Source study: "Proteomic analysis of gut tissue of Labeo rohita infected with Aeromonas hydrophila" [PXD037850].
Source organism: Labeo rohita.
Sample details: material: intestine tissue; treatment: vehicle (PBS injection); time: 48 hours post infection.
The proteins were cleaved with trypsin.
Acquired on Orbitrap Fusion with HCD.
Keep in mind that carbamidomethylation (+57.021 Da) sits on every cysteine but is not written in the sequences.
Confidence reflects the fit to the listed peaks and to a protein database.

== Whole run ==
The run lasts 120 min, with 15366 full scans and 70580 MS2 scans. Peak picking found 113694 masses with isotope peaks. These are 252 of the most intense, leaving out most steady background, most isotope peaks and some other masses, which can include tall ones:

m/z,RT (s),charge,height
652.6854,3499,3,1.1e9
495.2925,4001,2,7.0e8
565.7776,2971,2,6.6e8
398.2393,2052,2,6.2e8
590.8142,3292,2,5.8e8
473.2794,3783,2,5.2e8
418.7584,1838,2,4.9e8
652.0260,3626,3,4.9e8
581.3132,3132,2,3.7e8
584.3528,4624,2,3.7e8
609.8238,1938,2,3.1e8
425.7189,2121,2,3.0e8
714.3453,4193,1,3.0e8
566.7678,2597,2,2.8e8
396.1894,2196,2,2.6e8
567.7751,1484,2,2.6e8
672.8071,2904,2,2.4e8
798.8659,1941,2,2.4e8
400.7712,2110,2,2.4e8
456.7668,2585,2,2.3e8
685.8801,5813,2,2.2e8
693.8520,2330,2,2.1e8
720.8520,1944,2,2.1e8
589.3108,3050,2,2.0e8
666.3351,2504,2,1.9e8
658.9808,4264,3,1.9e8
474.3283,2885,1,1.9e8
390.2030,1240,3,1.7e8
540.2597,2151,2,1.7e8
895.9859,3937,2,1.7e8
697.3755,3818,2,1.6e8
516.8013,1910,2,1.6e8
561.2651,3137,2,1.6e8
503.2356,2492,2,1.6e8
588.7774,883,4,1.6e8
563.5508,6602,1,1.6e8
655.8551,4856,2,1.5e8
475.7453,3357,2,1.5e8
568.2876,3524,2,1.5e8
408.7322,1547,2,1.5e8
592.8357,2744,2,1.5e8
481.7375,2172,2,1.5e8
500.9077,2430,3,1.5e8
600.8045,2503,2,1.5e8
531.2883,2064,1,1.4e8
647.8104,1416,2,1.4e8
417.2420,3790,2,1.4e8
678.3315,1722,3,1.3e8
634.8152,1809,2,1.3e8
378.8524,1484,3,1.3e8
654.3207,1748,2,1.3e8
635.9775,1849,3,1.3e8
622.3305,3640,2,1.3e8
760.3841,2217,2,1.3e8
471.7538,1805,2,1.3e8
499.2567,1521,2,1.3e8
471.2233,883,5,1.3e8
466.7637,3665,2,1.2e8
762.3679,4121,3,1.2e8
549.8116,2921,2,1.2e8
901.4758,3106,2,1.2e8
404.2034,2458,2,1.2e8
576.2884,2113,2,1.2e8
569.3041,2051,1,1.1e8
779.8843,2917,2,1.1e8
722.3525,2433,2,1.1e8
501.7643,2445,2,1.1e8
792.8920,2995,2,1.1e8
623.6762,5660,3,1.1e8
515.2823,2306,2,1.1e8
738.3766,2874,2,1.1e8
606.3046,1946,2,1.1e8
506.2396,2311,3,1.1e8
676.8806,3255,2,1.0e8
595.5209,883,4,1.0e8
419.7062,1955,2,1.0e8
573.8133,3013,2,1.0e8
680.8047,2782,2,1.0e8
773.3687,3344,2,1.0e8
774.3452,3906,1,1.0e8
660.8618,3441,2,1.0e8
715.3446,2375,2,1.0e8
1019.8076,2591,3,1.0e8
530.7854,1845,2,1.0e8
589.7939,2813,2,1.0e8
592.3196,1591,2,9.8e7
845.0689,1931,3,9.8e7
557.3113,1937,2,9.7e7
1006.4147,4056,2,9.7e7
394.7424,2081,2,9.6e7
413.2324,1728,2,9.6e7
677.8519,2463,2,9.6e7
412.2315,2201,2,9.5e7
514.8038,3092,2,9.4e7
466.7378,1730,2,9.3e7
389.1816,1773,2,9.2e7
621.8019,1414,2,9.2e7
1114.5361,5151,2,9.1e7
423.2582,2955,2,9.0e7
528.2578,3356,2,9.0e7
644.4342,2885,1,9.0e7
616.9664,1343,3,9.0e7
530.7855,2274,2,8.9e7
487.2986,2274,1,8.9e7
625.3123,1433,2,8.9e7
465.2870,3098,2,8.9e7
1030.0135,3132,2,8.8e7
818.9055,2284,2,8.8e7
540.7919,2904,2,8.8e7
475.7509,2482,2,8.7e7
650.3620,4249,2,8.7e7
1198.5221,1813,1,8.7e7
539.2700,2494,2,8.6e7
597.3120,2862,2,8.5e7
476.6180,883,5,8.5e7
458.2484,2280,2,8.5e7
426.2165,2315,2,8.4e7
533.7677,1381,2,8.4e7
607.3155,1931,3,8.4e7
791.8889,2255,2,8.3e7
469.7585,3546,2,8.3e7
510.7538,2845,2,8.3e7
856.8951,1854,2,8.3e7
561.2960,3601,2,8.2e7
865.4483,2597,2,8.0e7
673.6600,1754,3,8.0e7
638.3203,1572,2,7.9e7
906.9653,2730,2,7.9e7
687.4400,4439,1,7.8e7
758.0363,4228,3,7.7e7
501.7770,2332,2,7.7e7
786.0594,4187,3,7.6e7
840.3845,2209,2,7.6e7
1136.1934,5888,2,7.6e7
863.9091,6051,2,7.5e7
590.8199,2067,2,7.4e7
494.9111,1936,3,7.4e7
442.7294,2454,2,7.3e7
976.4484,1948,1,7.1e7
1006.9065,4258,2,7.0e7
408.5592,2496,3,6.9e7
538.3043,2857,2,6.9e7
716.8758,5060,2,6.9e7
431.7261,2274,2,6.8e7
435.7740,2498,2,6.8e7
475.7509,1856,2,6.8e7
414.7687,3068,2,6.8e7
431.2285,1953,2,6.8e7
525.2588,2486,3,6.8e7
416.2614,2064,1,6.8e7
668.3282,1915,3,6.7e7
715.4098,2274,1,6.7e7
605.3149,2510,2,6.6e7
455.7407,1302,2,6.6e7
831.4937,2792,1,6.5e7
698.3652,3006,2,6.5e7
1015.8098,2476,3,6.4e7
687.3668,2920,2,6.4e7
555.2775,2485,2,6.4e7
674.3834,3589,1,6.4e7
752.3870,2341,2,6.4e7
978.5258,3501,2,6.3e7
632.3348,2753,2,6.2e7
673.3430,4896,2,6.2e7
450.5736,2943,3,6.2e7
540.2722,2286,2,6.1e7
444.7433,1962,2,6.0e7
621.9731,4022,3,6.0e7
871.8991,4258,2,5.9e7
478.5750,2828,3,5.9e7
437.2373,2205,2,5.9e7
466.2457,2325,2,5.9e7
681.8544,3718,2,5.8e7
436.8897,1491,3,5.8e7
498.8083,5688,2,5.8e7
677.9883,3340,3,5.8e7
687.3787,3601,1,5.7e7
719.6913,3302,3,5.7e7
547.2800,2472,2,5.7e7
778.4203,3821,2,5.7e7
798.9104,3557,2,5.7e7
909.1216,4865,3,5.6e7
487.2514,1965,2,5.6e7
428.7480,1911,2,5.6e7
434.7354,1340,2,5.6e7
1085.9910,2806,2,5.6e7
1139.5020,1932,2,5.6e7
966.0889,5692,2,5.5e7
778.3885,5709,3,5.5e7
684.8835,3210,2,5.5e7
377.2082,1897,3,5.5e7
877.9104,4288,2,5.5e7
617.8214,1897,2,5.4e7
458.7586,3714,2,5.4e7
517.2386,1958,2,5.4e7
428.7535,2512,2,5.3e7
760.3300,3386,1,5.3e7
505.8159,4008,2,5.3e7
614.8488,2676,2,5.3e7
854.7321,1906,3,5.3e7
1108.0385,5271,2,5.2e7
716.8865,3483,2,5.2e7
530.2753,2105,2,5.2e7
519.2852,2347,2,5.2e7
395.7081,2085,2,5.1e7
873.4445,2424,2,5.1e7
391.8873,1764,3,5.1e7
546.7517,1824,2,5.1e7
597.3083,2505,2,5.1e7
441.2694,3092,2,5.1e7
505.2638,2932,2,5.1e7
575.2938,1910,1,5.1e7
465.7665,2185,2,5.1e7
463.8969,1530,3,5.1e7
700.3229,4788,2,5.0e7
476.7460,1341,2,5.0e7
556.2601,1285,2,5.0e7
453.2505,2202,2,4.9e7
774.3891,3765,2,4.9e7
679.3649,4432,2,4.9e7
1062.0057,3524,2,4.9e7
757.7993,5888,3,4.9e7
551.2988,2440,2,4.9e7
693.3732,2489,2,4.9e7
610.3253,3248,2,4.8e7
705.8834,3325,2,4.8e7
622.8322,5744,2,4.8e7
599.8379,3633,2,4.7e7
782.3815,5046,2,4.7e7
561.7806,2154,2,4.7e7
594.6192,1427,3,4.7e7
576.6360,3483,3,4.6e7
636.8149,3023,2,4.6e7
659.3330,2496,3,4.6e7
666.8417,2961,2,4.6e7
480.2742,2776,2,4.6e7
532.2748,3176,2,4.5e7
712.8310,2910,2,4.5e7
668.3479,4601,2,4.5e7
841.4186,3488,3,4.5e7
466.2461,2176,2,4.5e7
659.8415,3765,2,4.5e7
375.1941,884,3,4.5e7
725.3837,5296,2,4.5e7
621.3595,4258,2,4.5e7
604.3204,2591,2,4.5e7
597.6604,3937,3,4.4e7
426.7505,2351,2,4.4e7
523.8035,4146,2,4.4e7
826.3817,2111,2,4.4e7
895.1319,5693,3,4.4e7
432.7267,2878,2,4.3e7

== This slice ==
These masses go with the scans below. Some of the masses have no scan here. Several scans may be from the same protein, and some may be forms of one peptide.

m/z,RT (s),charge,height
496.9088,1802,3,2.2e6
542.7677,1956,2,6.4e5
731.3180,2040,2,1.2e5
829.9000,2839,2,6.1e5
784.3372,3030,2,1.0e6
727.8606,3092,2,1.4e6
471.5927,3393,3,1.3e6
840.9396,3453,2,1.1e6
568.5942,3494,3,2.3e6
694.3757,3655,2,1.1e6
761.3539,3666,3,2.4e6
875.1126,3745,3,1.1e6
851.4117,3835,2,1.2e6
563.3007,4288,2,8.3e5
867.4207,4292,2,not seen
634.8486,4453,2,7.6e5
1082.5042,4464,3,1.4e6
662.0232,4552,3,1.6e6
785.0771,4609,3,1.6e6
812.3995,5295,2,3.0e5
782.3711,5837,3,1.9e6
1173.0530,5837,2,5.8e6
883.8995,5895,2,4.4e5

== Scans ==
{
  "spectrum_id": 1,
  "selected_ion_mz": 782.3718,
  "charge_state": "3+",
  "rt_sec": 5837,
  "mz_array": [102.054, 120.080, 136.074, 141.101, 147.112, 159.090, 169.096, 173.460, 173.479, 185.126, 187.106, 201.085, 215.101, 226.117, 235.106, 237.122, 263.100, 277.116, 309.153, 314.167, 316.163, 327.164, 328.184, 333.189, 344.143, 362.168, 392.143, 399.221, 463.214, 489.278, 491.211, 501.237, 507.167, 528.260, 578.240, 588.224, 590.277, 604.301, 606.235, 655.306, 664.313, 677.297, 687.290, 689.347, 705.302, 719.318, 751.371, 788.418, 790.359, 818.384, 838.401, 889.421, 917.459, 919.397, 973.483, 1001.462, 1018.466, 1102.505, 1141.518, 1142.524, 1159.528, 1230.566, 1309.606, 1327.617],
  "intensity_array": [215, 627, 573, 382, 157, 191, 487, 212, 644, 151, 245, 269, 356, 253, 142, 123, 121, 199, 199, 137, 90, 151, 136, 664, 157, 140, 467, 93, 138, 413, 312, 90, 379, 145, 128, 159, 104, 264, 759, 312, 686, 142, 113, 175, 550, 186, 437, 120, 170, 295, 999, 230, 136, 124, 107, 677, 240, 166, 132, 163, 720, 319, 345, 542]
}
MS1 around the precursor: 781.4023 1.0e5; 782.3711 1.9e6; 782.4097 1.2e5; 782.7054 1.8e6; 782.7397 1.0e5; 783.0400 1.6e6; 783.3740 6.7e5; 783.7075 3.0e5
Annotated peaks:
- 147.112: y1
- 333.189: y2
- 489.278: y4
- 604.301: y5
- 751.371: y6
- 838.401: y7
- 1001.462: y8
- 501.237: y8++
- 1102.505: y9
- 1159.528: y10
- 1230.566: y11
- 1327.617: y12
- 664.313: y12++
- 215.101: b2
- 362.168: b3
- 491.211: b4
- 606.235: b5
- 705.302: b6
- 818.384: b7
- 889.421: b8
- 1018.466: b9
- 316.163: y2-NH3
- 1141.518: y10-H2O
- 1309.606: y12-H2O
- 655.306: y12-H2O++
- 588.224: b5-H2O
- 687.290: b6-H2O
- 187.106: a2
- 463.214: a4
- 578.240: a5
- 141.101: PA-CO internal
- 169.096: PA internal
- 185.126: IA internal
- 201.085: AE internal
- 226.117: PAG internal
- 235.106: SF internal
- 263.100: DF internal
- 277.116: FE internal
- 314.167: IAE internal
- 327.164: PAGT internal
- 328.184: DVI internal
- 344.143: EDV internal
- 392.143: DFE internal
- 399.221: DVIA internal
- 507.167: DFED internal
- 102.054: Imm-E
- 120.080: Imm-F
- 136.074: Imm-Y
- 159.090: Imm-W
- 1142.524: y10-H2O isotope
Candidate: VDFEDVIAEPAGTYSFDGVWK (prob. 99%)
Apparently also in the isolation window: TPVAPSFSSVIQDVEVVEGSAAR, charge 3, m/z 782.41; its peaks: y7 689.347, y8 788.418, y9 917.459, b10 973.483

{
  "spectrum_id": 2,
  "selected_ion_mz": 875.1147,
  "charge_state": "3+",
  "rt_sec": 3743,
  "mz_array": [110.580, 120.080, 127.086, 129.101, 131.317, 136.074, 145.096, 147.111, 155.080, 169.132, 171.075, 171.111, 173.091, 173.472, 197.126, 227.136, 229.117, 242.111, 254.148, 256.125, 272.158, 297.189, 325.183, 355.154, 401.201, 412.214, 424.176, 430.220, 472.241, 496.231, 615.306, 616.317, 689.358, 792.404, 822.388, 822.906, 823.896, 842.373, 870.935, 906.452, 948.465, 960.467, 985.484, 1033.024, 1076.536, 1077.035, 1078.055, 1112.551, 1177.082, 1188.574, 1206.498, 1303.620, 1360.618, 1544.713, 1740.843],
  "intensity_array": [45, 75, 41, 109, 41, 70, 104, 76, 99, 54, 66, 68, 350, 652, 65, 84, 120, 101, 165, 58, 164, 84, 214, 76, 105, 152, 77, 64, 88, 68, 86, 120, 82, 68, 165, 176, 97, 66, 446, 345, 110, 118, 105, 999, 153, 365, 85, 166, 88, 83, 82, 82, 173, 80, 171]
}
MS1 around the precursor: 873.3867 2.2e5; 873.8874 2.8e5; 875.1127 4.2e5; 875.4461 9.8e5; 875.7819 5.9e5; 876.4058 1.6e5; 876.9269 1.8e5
Annotated peaks:
- 147.111: y1
- 960.467: y9
- 1188.574: y11
- 1360.618: y13
- 1740.843: y17
- 870.935: y17++
- 906.452: y18++
- 1033.024: y21++
- 1076.536: y22++
- 173.091: b2
- 272.158: b3
- 401.201: b4
- 472.241: b5
- 129.101: y1-H2O
- 155.080: b2-H2O
- 254.148: b3-H2O
- 145.096: a2
- 169.132: PV-CO internal
- 171.111: AV internal
- 197.126: PV internal
- 229.117: VE internal
- 242.111: SPG internal
- 256.125: ASP internal
- 325.183: PGVA internal
- 1077.035: y22++ isotope
Candidate: TAVEASPGVAPVALGDVEARPEDASSK (prob. 90%)

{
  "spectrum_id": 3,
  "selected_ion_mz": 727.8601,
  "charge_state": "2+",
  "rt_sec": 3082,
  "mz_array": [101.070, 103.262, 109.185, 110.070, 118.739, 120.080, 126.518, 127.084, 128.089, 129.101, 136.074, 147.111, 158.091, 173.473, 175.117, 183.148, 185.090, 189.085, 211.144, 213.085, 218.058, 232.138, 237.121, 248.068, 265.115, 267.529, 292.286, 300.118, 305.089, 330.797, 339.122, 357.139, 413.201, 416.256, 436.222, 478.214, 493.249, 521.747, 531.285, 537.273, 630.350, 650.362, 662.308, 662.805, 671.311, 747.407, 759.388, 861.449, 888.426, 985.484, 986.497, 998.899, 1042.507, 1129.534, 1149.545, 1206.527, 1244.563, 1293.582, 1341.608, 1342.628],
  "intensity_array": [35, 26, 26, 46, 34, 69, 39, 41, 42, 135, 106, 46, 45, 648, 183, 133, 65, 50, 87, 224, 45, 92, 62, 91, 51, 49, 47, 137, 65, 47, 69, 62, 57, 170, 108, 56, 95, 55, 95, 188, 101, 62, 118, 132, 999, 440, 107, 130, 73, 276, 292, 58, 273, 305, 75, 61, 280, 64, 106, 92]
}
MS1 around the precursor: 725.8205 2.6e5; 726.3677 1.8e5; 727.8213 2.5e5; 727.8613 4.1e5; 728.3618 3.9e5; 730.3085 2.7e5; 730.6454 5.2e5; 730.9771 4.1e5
Annotated peaks:
- 175.117: y1
- 416.256: y4
- 531.285: y5
- 630.350: y6
- 759.388: y7
- 888.426: y8
- 985.484: y9
- 493.249: y9++
- 1042.507: y10
- 521.747: y10++
- 1129.534: y11
- 1244.563: y12
- 1341.608: y13
- 671.311: y13++
- 211.144: b2
- 413.201: b4
- 158.091: y1-NH3
- 662.308: y13-H2O++
- 662.805: y13-NH3++
- 183.148: a2
- 185.090: PD-CO internal
- 213.085: PD internal
- 300.118: PDS internal
- 357.139: PDSG internal
Candidate: IPDSGPEEVDAAVR (prob. 99%)
Apparently also in the isolation window: CSGCQNPITGFGR, charge 2, m/z 727.32; its peaks: y2 232.138, b2 248.068, b3 305.089, y4 436.222, y5 537.273, y7 747.407, y8 861.449, y12 1293.582

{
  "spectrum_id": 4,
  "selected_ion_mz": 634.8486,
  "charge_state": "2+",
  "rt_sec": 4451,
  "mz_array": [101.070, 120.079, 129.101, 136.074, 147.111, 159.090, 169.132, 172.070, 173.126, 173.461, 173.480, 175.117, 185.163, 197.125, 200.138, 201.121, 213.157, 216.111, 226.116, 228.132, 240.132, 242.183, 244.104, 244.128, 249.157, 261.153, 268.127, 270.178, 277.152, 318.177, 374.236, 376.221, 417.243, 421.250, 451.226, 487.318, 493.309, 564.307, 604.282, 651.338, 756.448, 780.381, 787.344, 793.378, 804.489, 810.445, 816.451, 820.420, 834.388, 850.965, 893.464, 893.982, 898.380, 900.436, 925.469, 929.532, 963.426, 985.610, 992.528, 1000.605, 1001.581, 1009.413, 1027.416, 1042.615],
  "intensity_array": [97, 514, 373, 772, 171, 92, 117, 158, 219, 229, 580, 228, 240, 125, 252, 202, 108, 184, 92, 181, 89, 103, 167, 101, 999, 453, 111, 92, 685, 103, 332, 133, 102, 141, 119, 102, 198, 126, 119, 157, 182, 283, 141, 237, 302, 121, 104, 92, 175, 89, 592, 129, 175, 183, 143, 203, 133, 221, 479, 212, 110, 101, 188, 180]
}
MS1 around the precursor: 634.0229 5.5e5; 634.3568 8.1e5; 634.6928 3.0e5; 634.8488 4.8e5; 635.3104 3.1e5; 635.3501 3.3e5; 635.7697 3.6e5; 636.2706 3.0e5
Annotated peaks:
- 147.111: y1
- 261.153: y3
- 374.236: y4
- 651.338: y6
- 780.381: y7
- 893.464: y8
- 992.528: y9
- 277.152: b2
- 376.221: b3
- 129.101: y1-H2O
- 244.128: y3-NH3
- 249.157: a2
- 228.132: IGG internal
- 136.074: Imm-Y
Candidate: YLVLENYIGGK (prob. 99%)
Apparently also in the isolation window: ISGQGVDKDPVGLFILNK, charge 3, m/z 634.02; its peaks: b2 201.121, y4 487.318, y7 804.489, b9 900.436, y9 1000.605

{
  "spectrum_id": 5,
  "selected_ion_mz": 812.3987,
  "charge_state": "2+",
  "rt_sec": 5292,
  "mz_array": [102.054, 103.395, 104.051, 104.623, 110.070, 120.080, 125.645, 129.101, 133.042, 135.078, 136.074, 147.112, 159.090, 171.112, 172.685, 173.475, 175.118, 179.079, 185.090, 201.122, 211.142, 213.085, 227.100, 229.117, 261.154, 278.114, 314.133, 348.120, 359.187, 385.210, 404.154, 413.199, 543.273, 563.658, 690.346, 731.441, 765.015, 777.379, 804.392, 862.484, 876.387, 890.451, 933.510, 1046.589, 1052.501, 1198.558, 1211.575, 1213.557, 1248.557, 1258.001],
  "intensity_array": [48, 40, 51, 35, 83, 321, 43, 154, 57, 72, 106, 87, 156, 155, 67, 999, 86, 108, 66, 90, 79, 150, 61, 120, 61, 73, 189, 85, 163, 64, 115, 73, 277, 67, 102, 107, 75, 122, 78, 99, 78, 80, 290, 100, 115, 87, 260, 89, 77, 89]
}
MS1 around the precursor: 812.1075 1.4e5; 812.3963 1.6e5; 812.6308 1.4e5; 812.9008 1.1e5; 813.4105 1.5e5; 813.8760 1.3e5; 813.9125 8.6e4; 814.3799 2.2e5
Annotated peaks:
- 147.112: y1
- 359.187: y3
- 543.273: y5
- 690.346: y6
- 777.379: y7
- 890.451: y8
- 1211.575: y11
- 314.133: b3
- 413.199: b4
- 129.101: y1-H2O
- 171.112: a2
- 120.080: Imm-F
Candidate: TPDVSSFLSFPSPDK (prob. 99%)

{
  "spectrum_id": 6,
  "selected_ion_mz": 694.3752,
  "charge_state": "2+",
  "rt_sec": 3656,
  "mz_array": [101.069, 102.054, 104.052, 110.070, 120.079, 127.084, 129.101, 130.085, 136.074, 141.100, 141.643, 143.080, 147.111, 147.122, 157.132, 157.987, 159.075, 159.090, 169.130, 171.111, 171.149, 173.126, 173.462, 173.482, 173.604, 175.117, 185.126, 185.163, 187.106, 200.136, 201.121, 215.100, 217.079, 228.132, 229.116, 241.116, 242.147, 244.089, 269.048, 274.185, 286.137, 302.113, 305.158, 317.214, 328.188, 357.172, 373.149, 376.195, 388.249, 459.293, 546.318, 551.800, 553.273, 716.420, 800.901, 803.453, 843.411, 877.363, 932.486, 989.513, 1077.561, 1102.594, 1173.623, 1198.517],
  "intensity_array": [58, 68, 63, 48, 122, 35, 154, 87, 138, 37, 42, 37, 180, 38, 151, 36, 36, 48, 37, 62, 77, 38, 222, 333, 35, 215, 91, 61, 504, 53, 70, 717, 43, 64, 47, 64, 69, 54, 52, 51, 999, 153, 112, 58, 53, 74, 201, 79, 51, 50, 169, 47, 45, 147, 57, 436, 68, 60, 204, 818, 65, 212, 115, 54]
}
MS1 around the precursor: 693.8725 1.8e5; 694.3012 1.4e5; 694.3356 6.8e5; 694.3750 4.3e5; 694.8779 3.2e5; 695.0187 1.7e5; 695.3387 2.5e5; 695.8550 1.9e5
Annotated peaks:
- 147.111: y1
- 317.214: y3
- 388.249: y4
- 546.318: y6
- 716.420: y8
- 803.453: y9
- 932.486: y10
- 989.513: y11
- 1102.594: y12
- 551.800: y12++
- 1173.623: y13
- 215.100: b2
- 286.137: b3
- 129.101: y1-H2O
- 130.085: y1-NH3
- 187.106: a2
- 143.080: AA internal
- 157.132: AL-CO internal
- 159.075: SA internal
- 171.111: VA internal
- 173.126: IS-CO internal
- 185.126: AL internal
- 201.121: IS internal
- 217.079: ES internal
- 242.147: ALG internal
- 102.054: Imm-E
Candidate: DVALGESGISAAAVK (prob. 99%)

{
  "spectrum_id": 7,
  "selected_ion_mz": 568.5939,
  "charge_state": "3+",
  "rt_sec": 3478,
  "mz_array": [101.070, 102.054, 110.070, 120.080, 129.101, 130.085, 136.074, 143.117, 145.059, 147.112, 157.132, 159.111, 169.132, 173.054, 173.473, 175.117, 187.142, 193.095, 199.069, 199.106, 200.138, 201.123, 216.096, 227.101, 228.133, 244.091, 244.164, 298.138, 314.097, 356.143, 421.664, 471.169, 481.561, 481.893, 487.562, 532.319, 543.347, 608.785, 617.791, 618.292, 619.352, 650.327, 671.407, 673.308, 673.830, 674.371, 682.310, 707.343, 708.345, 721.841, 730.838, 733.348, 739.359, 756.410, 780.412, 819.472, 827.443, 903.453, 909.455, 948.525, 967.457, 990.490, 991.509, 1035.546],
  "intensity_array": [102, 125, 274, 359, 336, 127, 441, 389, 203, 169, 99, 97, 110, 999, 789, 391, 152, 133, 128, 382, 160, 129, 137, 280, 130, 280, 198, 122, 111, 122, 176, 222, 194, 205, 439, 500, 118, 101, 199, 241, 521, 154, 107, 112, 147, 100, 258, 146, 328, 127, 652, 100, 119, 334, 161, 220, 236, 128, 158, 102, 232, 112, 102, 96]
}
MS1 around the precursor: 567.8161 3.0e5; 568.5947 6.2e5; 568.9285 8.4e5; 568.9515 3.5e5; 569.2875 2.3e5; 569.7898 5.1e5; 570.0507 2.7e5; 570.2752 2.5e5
Annotated peaks:
- 175.117: y1
- 532.319: y4
- 619.352: y5
- 756.410: y6
- 827.443: y7
- 617.791: y10++
- 682.310: y11++
- 730.838: y12++
- 487.562: y12+++
- 173.054: b2
- 244.091: b3
- 608.785: y10-H2O++
- 673.308: y11-H2O++
- 145.059: a2
- 216.096: a3
- 199.106: PE-CO internal
- 227.101: PE internal
- 298.138: APE internal
- 356.143: PEE internal
- 471.169: PEED internal
- 102.054: Imm-E
- 110.070: Imm-H
- 120.080: Imm-F
- 136.074: Imm-Y
- 618.292: y10++ isotope
Candidate: DGAPEEDYAHSPFIR (prob. 99%)

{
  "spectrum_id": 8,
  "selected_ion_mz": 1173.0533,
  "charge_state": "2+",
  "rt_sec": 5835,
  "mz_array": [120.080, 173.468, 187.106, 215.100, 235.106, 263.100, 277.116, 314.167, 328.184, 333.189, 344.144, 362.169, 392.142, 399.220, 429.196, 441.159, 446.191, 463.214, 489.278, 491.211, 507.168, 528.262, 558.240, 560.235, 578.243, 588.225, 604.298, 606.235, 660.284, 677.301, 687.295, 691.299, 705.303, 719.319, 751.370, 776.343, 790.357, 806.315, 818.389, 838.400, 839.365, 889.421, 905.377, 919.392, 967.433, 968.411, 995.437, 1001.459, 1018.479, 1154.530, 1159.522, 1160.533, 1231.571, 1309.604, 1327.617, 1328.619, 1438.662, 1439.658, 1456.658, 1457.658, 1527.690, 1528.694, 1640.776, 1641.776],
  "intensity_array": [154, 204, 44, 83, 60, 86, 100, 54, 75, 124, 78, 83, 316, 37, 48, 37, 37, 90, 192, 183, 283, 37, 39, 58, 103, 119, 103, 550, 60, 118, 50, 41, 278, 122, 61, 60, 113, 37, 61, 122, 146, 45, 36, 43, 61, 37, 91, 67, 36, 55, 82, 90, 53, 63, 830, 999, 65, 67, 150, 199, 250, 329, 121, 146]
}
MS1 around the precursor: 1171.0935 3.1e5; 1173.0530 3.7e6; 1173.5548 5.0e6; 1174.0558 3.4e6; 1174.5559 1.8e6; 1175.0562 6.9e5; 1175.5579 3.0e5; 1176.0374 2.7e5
The same neutral mass as scan 1, at another charge and at about the same time. Recurring here: scan 1's y2, y4, y5, y6, y7, y8, y10 and y12.
Annotated peaks:
- 333.189: y2
- 489.278: y4
- 604.298: y5
- 751.370: y6
- 838.400: y7
- 1001.459: y8
- 1159.522: y10
- 1327.617: y12
- 1456.658: y13
- 1527.690: y14
- 1640.776: y15
- 215.100: b2
- 362.169: b3
- 491.211: b4
- 606.235: b5
- 705.303: b6
- 818.389: b7
- 889.421: b8
- 1309.604: y12-H2O
- 1438.662: y13-H2O
- 588.225: b5-H2O
- 687.295: b6-H2O
- 187.106: a2
- 463.214: a4
- 578.243: a5
- 235.106: SF internal
- 263.100: DF internal
- 277.116: FE internal
- 314.167: IAE internal
- 328.184: DVI internal
- 344.144: EDV internal
- 392.142: DFE internal
- 399.220: DVIA internal
- 507.168: DFED internal
- 120.080: Imm-F
- 1160.533: y10 isotope
- 1328.619: y12 isotope
- 1439.658: y13-H2O isotope
- 1457.658: y13 isotope
- 1528.694: y14 isotope
- 1641.776: y15 isotope
Candidate: VDFEDVIAEPAGTYSFDGVWK (prob. 99%)

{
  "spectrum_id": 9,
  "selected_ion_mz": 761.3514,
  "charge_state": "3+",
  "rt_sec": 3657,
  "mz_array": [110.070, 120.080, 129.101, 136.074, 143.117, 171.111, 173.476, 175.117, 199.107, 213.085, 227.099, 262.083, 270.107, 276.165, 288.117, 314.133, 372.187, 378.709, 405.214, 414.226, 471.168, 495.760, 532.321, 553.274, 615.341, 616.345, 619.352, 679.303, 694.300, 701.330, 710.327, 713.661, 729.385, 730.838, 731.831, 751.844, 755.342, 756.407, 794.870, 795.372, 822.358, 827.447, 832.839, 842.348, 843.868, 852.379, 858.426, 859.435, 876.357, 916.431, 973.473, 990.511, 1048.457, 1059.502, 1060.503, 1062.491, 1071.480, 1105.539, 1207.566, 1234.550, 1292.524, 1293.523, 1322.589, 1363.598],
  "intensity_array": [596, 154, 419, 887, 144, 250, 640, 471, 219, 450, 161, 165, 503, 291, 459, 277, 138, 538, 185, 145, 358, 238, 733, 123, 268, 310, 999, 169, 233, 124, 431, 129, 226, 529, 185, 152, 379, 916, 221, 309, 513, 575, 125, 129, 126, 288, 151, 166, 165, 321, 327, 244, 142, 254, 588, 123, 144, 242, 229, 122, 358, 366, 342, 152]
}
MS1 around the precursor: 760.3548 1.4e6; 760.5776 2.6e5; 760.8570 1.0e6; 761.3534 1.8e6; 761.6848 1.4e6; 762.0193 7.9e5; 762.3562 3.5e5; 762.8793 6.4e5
Compared with scan 7, this peptide measures about 578.27 Da heavier. Recurring here: scan 7's y1, y4, y5, y6, y7 and y12++. Shifted by that mass: scan 7's b3 to 822.358 (b8 here).
Annotated peaks:
- 175.117: y1
- 532.321: y4
- 619.352: y5
- 756.407: y6
- 378.709: y6++
- 827.447: y7
- 414.226: y7++
- 990.511: y8
- 495.760: y8++
- 1105.539: y9
- 553.274: y9++
- 730.838: y12++
- 794.870: y14++
- 852.379: y15++
- 916.431: y16++
- 713.661: y19+++
- 288.117: b3
- 694.300: b6
- 822.358: b8
- 1048.457: b10
- 1292.524: b12
- 973.473: y8-NH3
- 843.868: y15-NH3++
- 213.085: b2-H2O
- 270.107: b3-H2O
- 755.342: parent-H2O+++
- 227.099: PE internal
- 372.187: KDGA internal
- 471.168: PEED internal
- 110.070: Imm-H
- 120.080: Imm-F
- 136.074: Imm-Y
- 795.372: y14++ isotope
- 1293.523: b12 isotope
Candidate: (+42.01)-TSGYKDGAPEEDYAHSPFIR (prob. 99%)
Apparently also in the isolation window: TPDFSNENPLETR, charge 2, m/z 760.36; its peaks: b2 199.107, y2 276.165, b3 314.133, y5 615.341, y6 729.385, y7 858.426, y9 1059.502

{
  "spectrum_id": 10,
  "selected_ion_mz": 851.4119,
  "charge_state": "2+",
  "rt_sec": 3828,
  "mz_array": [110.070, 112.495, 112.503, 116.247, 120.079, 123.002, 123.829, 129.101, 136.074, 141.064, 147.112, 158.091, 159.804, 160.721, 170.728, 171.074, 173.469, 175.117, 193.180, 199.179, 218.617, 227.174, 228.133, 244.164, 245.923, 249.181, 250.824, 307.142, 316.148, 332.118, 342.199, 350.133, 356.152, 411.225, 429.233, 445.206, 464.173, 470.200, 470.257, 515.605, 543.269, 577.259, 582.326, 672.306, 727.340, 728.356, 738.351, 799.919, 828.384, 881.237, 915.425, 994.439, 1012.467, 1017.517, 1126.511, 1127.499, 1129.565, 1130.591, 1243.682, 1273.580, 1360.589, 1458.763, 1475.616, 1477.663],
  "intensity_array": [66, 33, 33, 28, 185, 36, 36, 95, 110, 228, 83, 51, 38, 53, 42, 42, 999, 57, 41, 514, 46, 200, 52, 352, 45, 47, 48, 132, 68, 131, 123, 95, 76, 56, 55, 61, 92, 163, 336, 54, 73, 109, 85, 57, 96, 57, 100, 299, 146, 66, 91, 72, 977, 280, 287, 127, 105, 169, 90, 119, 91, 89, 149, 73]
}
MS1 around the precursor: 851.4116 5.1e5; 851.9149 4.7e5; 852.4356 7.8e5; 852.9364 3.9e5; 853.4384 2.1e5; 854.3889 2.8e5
Annotated peaks:
- 147.112: y1
- 307.142: y2
- 470.200: y3
- 727.340: y6
- 828.384: y7
- 915.425: y8
- 1012.467: y9
- 1126.511: y10
- 1273.580: y11
- 1475.616: y13
- 227.174: b2
- 342.199: b3
- 429.233: b4
- 129.101: y1-H2O
- 411.225: b4-H2O
- 199.179: a2
- 316.148: IDS internal
- 350.133: DSF internal
- 464.173: DSFN internal
- 120.079: Imm-F
- 136.074: Imm-Y
Candidate: LIDSFNPSTGTVYCK (prob. 99%)

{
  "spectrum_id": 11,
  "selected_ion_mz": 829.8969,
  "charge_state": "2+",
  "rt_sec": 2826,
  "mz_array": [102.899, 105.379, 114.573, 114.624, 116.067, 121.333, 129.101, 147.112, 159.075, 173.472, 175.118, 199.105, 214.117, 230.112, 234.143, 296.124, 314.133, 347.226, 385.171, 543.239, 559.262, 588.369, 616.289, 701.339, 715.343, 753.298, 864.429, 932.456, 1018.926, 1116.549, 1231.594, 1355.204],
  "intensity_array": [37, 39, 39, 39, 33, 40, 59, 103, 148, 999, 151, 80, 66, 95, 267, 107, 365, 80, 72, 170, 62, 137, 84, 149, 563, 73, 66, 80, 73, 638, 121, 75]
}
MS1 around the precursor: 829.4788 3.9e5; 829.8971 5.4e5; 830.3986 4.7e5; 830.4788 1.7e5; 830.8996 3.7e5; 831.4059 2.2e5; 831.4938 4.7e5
Annotated peaks:
- 147.112: y1
- 234.143: y2
- 347.226: y3
- 588.369: y6
- 932.456: y9
- 1116.549: y11
- 616.289: y12++
- 715.343: y14++
- 159.075: b2
- 230.112: b3
- 543.239: b6
- 129.101: y1-H2O
- 199.105: PT internal
- 296.124: PTD-H2O internal
- 314.133: PTD internal
- 385.171: APTD internal
Candidate: TGAPTDPSNDN(+0.98)GALISK (prob. 90%); alternatively TGAPTDPSN(+0.98)DNGALISK (prob. 5%)

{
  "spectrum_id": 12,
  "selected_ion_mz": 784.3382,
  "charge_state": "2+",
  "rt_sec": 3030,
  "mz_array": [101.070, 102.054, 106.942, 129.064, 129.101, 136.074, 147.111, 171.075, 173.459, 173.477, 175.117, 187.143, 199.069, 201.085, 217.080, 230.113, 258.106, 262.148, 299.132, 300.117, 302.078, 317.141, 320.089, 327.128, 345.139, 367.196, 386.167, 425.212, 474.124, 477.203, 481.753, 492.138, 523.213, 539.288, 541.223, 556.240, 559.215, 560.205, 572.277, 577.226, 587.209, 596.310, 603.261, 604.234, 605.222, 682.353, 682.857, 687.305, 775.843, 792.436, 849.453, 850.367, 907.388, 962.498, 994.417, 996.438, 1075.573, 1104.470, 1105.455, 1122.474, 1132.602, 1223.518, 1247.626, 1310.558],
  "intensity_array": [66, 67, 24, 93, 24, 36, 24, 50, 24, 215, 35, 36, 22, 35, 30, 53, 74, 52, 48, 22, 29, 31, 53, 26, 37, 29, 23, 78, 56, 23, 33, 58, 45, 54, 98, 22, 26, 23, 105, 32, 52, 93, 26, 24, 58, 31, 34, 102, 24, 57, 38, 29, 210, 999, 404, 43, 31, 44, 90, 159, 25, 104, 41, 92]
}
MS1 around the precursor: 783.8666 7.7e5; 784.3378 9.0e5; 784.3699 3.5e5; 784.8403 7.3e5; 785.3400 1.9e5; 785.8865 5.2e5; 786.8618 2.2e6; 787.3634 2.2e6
Annotated peaks:
- 175.117: y1
- 262.148: y2
- 425.212: y3
- 572.277: y4
- 687.305: y5
- 850.367: y6
- 907.388: y7
- 994.417: y8
- 1122.474: y9
- 1223.518: y10
- 1310.558: y11
- 129.064: b2
- 258.106: b3
- 345.139: b4
- 1104.470: y9-H2O
- 1105.455: y9-NH3
- 603.261: y10-H2O++
- 327.128: b4-H2O
- 101.070: a2
- 230.113: a3
- 317.141: a4
- 199.069: ES-H2O internal
- 201.085: AE internal
- 217.080: ES internal
- 102.054: Imm-E
- 136.074: Imm-Y
Candidate: GAESTQSGYDFYSR (prob. 99%)

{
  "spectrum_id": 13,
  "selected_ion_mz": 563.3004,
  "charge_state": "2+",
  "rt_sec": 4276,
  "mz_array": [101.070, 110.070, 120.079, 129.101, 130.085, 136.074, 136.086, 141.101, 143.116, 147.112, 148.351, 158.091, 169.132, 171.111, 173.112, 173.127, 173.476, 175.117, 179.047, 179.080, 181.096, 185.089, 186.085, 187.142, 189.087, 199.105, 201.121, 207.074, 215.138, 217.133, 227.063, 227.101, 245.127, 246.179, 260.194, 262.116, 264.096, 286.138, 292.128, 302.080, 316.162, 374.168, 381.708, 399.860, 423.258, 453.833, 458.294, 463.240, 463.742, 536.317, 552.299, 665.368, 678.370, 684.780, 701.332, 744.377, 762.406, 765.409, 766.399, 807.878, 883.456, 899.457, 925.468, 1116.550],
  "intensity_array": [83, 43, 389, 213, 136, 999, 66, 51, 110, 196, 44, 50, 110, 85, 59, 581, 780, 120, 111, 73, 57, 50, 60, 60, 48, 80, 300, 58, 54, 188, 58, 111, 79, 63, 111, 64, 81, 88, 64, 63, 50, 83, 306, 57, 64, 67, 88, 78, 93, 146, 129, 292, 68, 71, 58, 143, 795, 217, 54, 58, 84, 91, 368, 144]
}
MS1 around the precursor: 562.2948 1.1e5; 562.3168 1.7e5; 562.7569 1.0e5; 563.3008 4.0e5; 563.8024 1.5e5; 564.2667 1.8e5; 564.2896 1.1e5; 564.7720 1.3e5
Annotated peaks:
- 175.117: y1
- 536.317: y4
- 762.406: y6
- 381.708: y6++
- 925.468: y7
- 463.240: y7++
- 201.121: b2
- 158.091: y1-NH3
- 173.127: a2
- 187.142: LT-CO internal
- 199.105: PE-CO internal
- 215.138: LT internal
- 227.101: PE internal
- 374.168: PEF internal
- 120.079: Imm-F
- 136.074: Imm-Y
Candidate: SIYPEFLTR (prob. 98%)

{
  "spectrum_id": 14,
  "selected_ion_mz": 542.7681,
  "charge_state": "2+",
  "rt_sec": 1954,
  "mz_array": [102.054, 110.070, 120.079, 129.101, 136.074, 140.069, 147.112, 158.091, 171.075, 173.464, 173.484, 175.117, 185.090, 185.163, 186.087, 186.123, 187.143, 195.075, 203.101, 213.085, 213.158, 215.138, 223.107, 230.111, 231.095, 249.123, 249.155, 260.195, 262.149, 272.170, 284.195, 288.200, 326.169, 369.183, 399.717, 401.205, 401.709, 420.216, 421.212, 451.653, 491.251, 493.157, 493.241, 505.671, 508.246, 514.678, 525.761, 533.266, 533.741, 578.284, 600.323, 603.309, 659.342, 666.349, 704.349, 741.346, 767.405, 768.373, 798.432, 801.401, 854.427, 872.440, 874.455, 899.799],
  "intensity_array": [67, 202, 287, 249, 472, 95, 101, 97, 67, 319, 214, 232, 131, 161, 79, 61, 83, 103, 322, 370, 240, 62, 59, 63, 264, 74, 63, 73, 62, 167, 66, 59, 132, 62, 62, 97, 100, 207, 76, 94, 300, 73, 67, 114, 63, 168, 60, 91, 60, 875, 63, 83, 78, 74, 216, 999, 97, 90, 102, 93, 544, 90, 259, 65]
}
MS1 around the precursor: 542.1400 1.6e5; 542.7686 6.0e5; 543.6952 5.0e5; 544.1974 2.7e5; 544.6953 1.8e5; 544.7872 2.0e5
Annotated peaks:
- 175.117: y1
- 262.149: y2
- 420.216: y4
- 491.251: y5
- 578.284: y6
- 741.346: y7
- 854.427: y8
- 231.095: b2
- 158.091: y1-NH3
- 213.085: b2-H2O
- 326.169: b3-H2O
- 102.054: a1
- 203.101: a2
- 187.143: TI-CO internal
- 215.138: TI internal
- 230.111: ASA internal
- 136.074: Imm-Y
Candidate: ETIYSASASR (prob. 99%)

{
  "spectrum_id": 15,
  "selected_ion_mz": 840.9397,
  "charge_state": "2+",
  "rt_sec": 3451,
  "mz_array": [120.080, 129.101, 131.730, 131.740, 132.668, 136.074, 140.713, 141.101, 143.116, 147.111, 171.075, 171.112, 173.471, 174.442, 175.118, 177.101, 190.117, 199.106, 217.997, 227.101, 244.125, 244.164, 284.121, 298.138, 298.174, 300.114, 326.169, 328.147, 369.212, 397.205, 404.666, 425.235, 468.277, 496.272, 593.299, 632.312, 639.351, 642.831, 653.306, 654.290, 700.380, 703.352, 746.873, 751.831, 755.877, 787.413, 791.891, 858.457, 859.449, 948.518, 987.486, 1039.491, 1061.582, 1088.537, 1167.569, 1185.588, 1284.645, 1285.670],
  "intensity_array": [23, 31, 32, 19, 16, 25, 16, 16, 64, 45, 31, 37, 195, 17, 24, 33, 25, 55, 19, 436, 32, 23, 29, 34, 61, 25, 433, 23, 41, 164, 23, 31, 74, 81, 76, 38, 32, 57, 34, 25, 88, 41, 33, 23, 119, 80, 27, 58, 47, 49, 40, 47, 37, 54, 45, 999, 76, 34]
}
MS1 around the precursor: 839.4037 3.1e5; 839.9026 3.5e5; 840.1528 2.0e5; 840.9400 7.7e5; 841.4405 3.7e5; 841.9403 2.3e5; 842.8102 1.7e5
Annotated peaks:
- 147.111: y1
- 700.380: y6
- 787.413: y7
- 987.486: y9
- 1088.537: y10
- 1185.588: y11
- 593.299: y11++
- 1284.645: y12
- 642.831: y12++
- 755.877: y14++
- 171.112: b2
- 397.205: b4
- 496.272: b5
- 129.101: y1-H2O
- 1167.569: y11-H2O
- 746.873: y14-H2O++
- 143.116: a2
- 369.212: a4
- 468.277: a5
- 199.106: PT internal
- 227.101: PE internal
- 298.138: APE internal
- 298.174: VPT internal
- 326.169: PEV internal
- 328.147: PTE internal
- 653.306: PEVPTE internal
Candidate: VAPEVPTEASPEEVVK (prob. 99%)

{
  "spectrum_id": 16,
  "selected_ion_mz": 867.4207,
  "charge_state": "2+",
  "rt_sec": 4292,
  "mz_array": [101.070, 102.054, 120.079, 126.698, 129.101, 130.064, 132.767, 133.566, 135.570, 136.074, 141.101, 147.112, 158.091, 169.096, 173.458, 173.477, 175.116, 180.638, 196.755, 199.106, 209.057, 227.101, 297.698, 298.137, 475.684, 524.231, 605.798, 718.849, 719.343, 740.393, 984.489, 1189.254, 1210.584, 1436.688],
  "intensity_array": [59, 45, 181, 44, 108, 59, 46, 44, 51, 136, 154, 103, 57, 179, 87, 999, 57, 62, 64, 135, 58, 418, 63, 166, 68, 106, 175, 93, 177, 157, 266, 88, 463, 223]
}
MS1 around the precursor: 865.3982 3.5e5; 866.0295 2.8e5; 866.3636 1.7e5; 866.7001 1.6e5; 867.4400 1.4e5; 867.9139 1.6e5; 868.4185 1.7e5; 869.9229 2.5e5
Annotated peaks:
- 147.112: y1
- 984.489: y8
- 1210.584: y10
- 605.798: y10++
- 1436.688: y12
- 718.849: y12++
- 169.096: b2
- 298.137: b3
- 524.231: b5
- 129.101: y1-H2O
- 141.101: a2
- 199.106: PE-CO internal
- 227.101: PE internal
- 102.054: Imm-E
- 120.079: Imm-F
- 136.074: Imm-Y
Candidate: APEPEPEPFDITTYK (prob. 90%)

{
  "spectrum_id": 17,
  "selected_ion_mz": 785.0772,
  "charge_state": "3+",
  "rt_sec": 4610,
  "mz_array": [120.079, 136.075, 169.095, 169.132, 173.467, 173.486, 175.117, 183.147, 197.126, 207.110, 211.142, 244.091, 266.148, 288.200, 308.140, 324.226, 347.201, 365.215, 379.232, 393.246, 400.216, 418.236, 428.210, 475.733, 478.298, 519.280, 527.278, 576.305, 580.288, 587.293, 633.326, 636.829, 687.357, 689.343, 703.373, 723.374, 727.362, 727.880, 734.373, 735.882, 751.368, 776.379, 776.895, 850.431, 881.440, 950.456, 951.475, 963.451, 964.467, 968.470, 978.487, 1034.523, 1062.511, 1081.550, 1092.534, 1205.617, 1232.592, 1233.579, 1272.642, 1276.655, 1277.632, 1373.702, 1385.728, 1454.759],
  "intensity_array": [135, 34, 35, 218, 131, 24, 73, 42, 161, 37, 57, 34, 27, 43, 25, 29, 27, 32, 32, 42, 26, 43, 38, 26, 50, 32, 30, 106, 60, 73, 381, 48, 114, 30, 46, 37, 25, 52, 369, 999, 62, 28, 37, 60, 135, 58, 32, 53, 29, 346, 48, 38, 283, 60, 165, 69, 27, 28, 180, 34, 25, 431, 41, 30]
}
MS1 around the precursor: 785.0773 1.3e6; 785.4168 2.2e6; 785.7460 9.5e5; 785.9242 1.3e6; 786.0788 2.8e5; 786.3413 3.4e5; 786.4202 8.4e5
Annotated peaks:
- 175.117: y1
- 347.201: y3
- 418.236: y4
- 519.280: y5
- 576.305: y6
- 633.326: y7
- 734.373: y8
- 881.440: y9
- 968.470: y10
- 1081.550: y11
- 244.091: b3
- 428.210: b5
- 527.278: b6
- 751.368: b8
- 963.451: b10
- 1062.511: b11
- 580.288: b12++
- 1272.642: b13
- 636.829: b13++
- 1385.728: b14
- 950.456: y10-H2O
- 475.733: y10-H2O++
- 1454.759: b15-H2O
- 727.880: b15-H2O++
- 400.216: a5
- 723.374: a8
- 1034.523: a11
- 183.147: PL-CO internal
- 211.142: PL internal
- 324.226: PLI internal
- 120.079: Imm-F
Candidate: AGDALVSHPDVPLISFTGGTATAR (prob. 99%)
Apparently also in the isolation window: VPPAINQFTQALDR, charge 2, m/z 785.42; its peaks: b2 197.126, b4 365.215, b5 478.298, y7 850.431, y8 978.487, y9 1092.534, y10 1205.617, y11 1276.655, y12 1373.702

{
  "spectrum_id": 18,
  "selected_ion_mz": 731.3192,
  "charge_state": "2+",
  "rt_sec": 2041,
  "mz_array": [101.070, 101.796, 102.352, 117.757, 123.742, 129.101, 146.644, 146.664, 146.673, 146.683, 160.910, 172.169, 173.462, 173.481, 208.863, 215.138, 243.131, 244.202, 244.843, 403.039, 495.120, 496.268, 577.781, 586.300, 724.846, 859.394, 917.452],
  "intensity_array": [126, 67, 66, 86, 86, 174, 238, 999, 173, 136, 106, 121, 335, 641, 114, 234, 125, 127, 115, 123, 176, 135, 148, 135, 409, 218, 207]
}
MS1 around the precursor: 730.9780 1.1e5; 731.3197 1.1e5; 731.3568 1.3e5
Annotated peaks: -
Candidate: no reliable match

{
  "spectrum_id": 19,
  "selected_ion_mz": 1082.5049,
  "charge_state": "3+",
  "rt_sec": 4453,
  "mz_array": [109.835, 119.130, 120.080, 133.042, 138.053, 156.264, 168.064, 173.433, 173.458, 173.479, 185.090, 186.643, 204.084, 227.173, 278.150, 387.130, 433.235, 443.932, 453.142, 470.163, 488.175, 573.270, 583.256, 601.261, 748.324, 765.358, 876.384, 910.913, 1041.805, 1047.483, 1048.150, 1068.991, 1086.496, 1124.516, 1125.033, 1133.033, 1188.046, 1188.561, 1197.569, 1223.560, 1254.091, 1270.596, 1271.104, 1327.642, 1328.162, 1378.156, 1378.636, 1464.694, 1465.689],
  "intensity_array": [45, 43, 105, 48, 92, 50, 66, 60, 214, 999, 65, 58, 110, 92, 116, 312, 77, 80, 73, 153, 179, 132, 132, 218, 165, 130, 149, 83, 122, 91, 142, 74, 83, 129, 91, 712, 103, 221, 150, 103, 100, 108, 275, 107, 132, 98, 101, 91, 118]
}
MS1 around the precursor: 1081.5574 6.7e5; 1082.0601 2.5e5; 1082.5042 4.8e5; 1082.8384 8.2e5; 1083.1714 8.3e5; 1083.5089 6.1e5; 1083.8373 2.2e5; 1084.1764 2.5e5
Annotated peaks: -
Candidate: none found

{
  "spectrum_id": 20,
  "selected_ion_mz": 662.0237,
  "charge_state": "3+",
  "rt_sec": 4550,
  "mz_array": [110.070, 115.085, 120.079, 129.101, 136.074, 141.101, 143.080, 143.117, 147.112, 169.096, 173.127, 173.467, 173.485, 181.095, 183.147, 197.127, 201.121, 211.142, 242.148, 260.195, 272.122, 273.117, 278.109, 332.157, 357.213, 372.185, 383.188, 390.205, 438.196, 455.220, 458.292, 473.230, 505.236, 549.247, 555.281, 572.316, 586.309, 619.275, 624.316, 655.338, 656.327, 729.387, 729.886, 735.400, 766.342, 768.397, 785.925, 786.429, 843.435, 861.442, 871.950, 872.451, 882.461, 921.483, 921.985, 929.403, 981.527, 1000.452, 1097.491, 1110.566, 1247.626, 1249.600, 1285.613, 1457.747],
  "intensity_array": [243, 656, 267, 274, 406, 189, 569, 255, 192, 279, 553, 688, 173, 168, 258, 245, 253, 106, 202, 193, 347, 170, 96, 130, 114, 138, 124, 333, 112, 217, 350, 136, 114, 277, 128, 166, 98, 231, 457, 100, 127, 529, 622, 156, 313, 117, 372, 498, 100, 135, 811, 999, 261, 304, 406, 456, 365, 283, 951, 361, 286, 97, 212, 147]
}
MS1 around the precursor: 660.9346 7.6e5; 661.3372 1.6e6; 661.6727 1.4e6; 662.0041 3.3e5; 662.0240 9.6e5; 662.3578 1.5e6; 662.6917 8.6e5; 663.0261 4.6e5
Annotated peaks:
- 147.112: y1
- 260.195: y2
- 458.292: y4
- 735.400: y6
- 882.461: y7
- 981.527: y8
- 1110.566: y9
- 1247.626: y10
- 624.316: y10++
- 1457.747: y12
- 729.387: y12++
- 785.925: y13++
- 843.435: y14++
- 871.950: y15++
- 921.483: y16++
- 143.080: b2
- 242.148: b3
- 129.101: y1-H2O
- 115.085: a2
- 272.122: VGD internal
- 383.188: GDLP internal
- 110.070: Imm-H
- 120.079: Imm-F
- 136.074: Imm-Y
- 729.886: y12++ isotope
- 872.451: y15++ isotope
- 921.985: y16++ isotope
Candidate: AAVGDLPIHEVFYNPTIK (prob. 99%)
Apparently also in the isolation window: TVSNAVITVPAYFNDSQR, charge 3, m/z 661.34; its peaks: b2 201.121, y3 390.205, b5 473.230, y5 619.275, y6 766.342, b8 786.429, y7 929.403, y9 1097.491

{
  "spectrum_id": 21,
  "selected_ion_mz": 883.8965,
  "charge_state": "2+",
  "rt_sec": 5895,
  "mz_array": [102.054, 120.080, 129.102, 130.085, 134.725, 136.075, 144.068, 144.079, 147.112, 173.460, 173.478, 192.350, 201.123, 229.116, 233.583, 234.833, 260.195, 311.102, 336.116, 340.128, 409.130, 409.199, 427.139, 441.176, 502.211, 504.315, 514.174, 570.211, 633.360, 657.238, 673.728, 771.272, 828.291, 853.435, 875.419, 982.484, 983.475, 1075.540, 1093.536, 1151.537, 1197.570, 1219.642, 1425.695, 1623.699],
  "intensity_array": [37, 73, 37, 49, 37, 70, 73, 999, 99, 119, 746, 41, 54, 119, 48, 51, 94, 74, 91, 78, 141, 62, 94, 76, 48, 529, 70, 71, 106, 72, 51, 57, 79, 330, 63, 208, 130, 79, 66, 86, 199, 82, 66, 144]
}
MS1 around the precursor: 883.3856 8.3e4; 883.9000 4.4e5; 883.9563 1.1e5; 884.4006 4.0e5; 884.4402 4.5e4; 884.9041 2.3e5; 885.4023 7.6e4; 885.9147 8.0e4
Annotated peaks: -
Candidate: unassigned

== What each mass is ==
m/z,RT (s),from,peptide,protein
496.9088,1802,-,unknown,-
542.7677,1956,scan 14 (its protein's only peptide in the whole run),ETIYSASASR,Claudin-15 (A0ABQ8MIZ6) (rests on one peptide)
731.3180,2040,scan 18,unknown,-
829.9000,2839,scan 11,TGAPTDPSNDN(+0.98)GALISK (site uncertain),2-aminomuconic semialdehyde dehydrogenase (A0ABQ8LG06)
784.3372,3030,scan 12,GAESTQSGYDFYSR,Phenazine biosynthesis-like domain-containing (A0A498NBI7)
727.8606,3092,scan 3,IPDSGPEEVDAAVR,2-aminomuconic semialdehyde dehydrogenase (A0ABQ8LG06)
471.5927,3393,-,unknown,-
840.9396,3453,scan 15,VAPEVPTEASPEEVVK,Homeobox PKNOX1-like isoform X1 (A0A498LCK2)
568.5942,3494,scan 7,DGAPEEDYAHSPFIR,Hepatocyte growth factor receptor (A0A498MD85)
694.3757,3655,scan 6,DVALGESGISAAAVK,Homeobox PKNOX1-like isoform X1 (A0A498LCK2)
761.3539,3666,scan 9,(+42.01)-TSGYKDGAPEEDYAHSPFIR,Hepatocyte growth factor receptor (A0A498MD85)
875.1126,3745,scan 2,TAVEASPGVAPVALGDVEARPEDASSK,Homeobox PKNOX1-like isoform X1 (A0A498LCK2)
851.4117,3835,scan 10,LIDSFNPSTGTVYCK,2-aminomuconic semialdehyde dehydrogenase (A0ABQ8LG06)
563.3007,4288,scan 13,SIYPEFLTR,2-aminomuconic semialdehyde dehydrogenase (A0ABQ8LG06)
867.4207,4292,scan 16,APEPEPEPFDITTYK,Homeobox PKNOX1-like isoform X1 (A0A498LCK2)
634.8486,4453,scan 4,YLVLENYIGGK,2-aminomuconic semialdehyde dehydrogenase (A0ABQ8LG06)
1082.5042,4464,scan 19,unknown,-
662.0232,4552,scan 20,AAVGDLPIHEVFYNPTIK,Phenazine biosynthesis-like domain-containing (A0A498NBI7)
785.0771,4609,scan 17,AGDALVSHPDVPLISFTGGTATAR,2-aminomuconic semialdehyde dehydrogenase (A0ABQ8LG06)
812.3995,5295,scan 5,TPDVSSFLSFPSPDK,Ran GTPase-activating protein 1 (A0ABQ8MVN2)
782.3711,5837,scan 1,VDFEDVIAEPAGTYSFDGVWK,Hepatocyte growth factor receptor (A0A498MD85)
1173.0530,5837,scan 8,VDFEDVIAEPAGTYSFDGVWK,Hepatocyte growth factor receptor (A0A498MD85)
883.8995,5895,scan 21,unknown,-

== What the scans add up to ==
- Scans 1, 7, 8 and 9: 3 peptides of Hepatocyte growth factor receptor (ROHU_007434, A0A498MD85). These scans cover residues 2-21 and 69-89 of its 2130 residues.
- Scans 2, 6, 15 and 16: 4 peptides of Homeobox PKNOX1-like isoform X1 (ROHU_012482, A0A498LCK2). These scans cover residues 84-98, 308-350 and 390-404 of its 865 residues.
- Scans 3, 4, 10, 11, 13 and 17: 6 peptides of 2-aminomuconic semialdehyde dehydrogenase (H4Q32_015606, A0ABQ8LG06). These scans cover residues 7-17, 24-52, 214-237, 298-306 and 316-332 of its 487 residues.
- Scans 12 and 20: 2 peptides of Phenazine biosynthesis-like domain-containing (ROHU_005215, A0A498NBI7). These scans cover residues 141-158 and 201-214 of its 490 residues.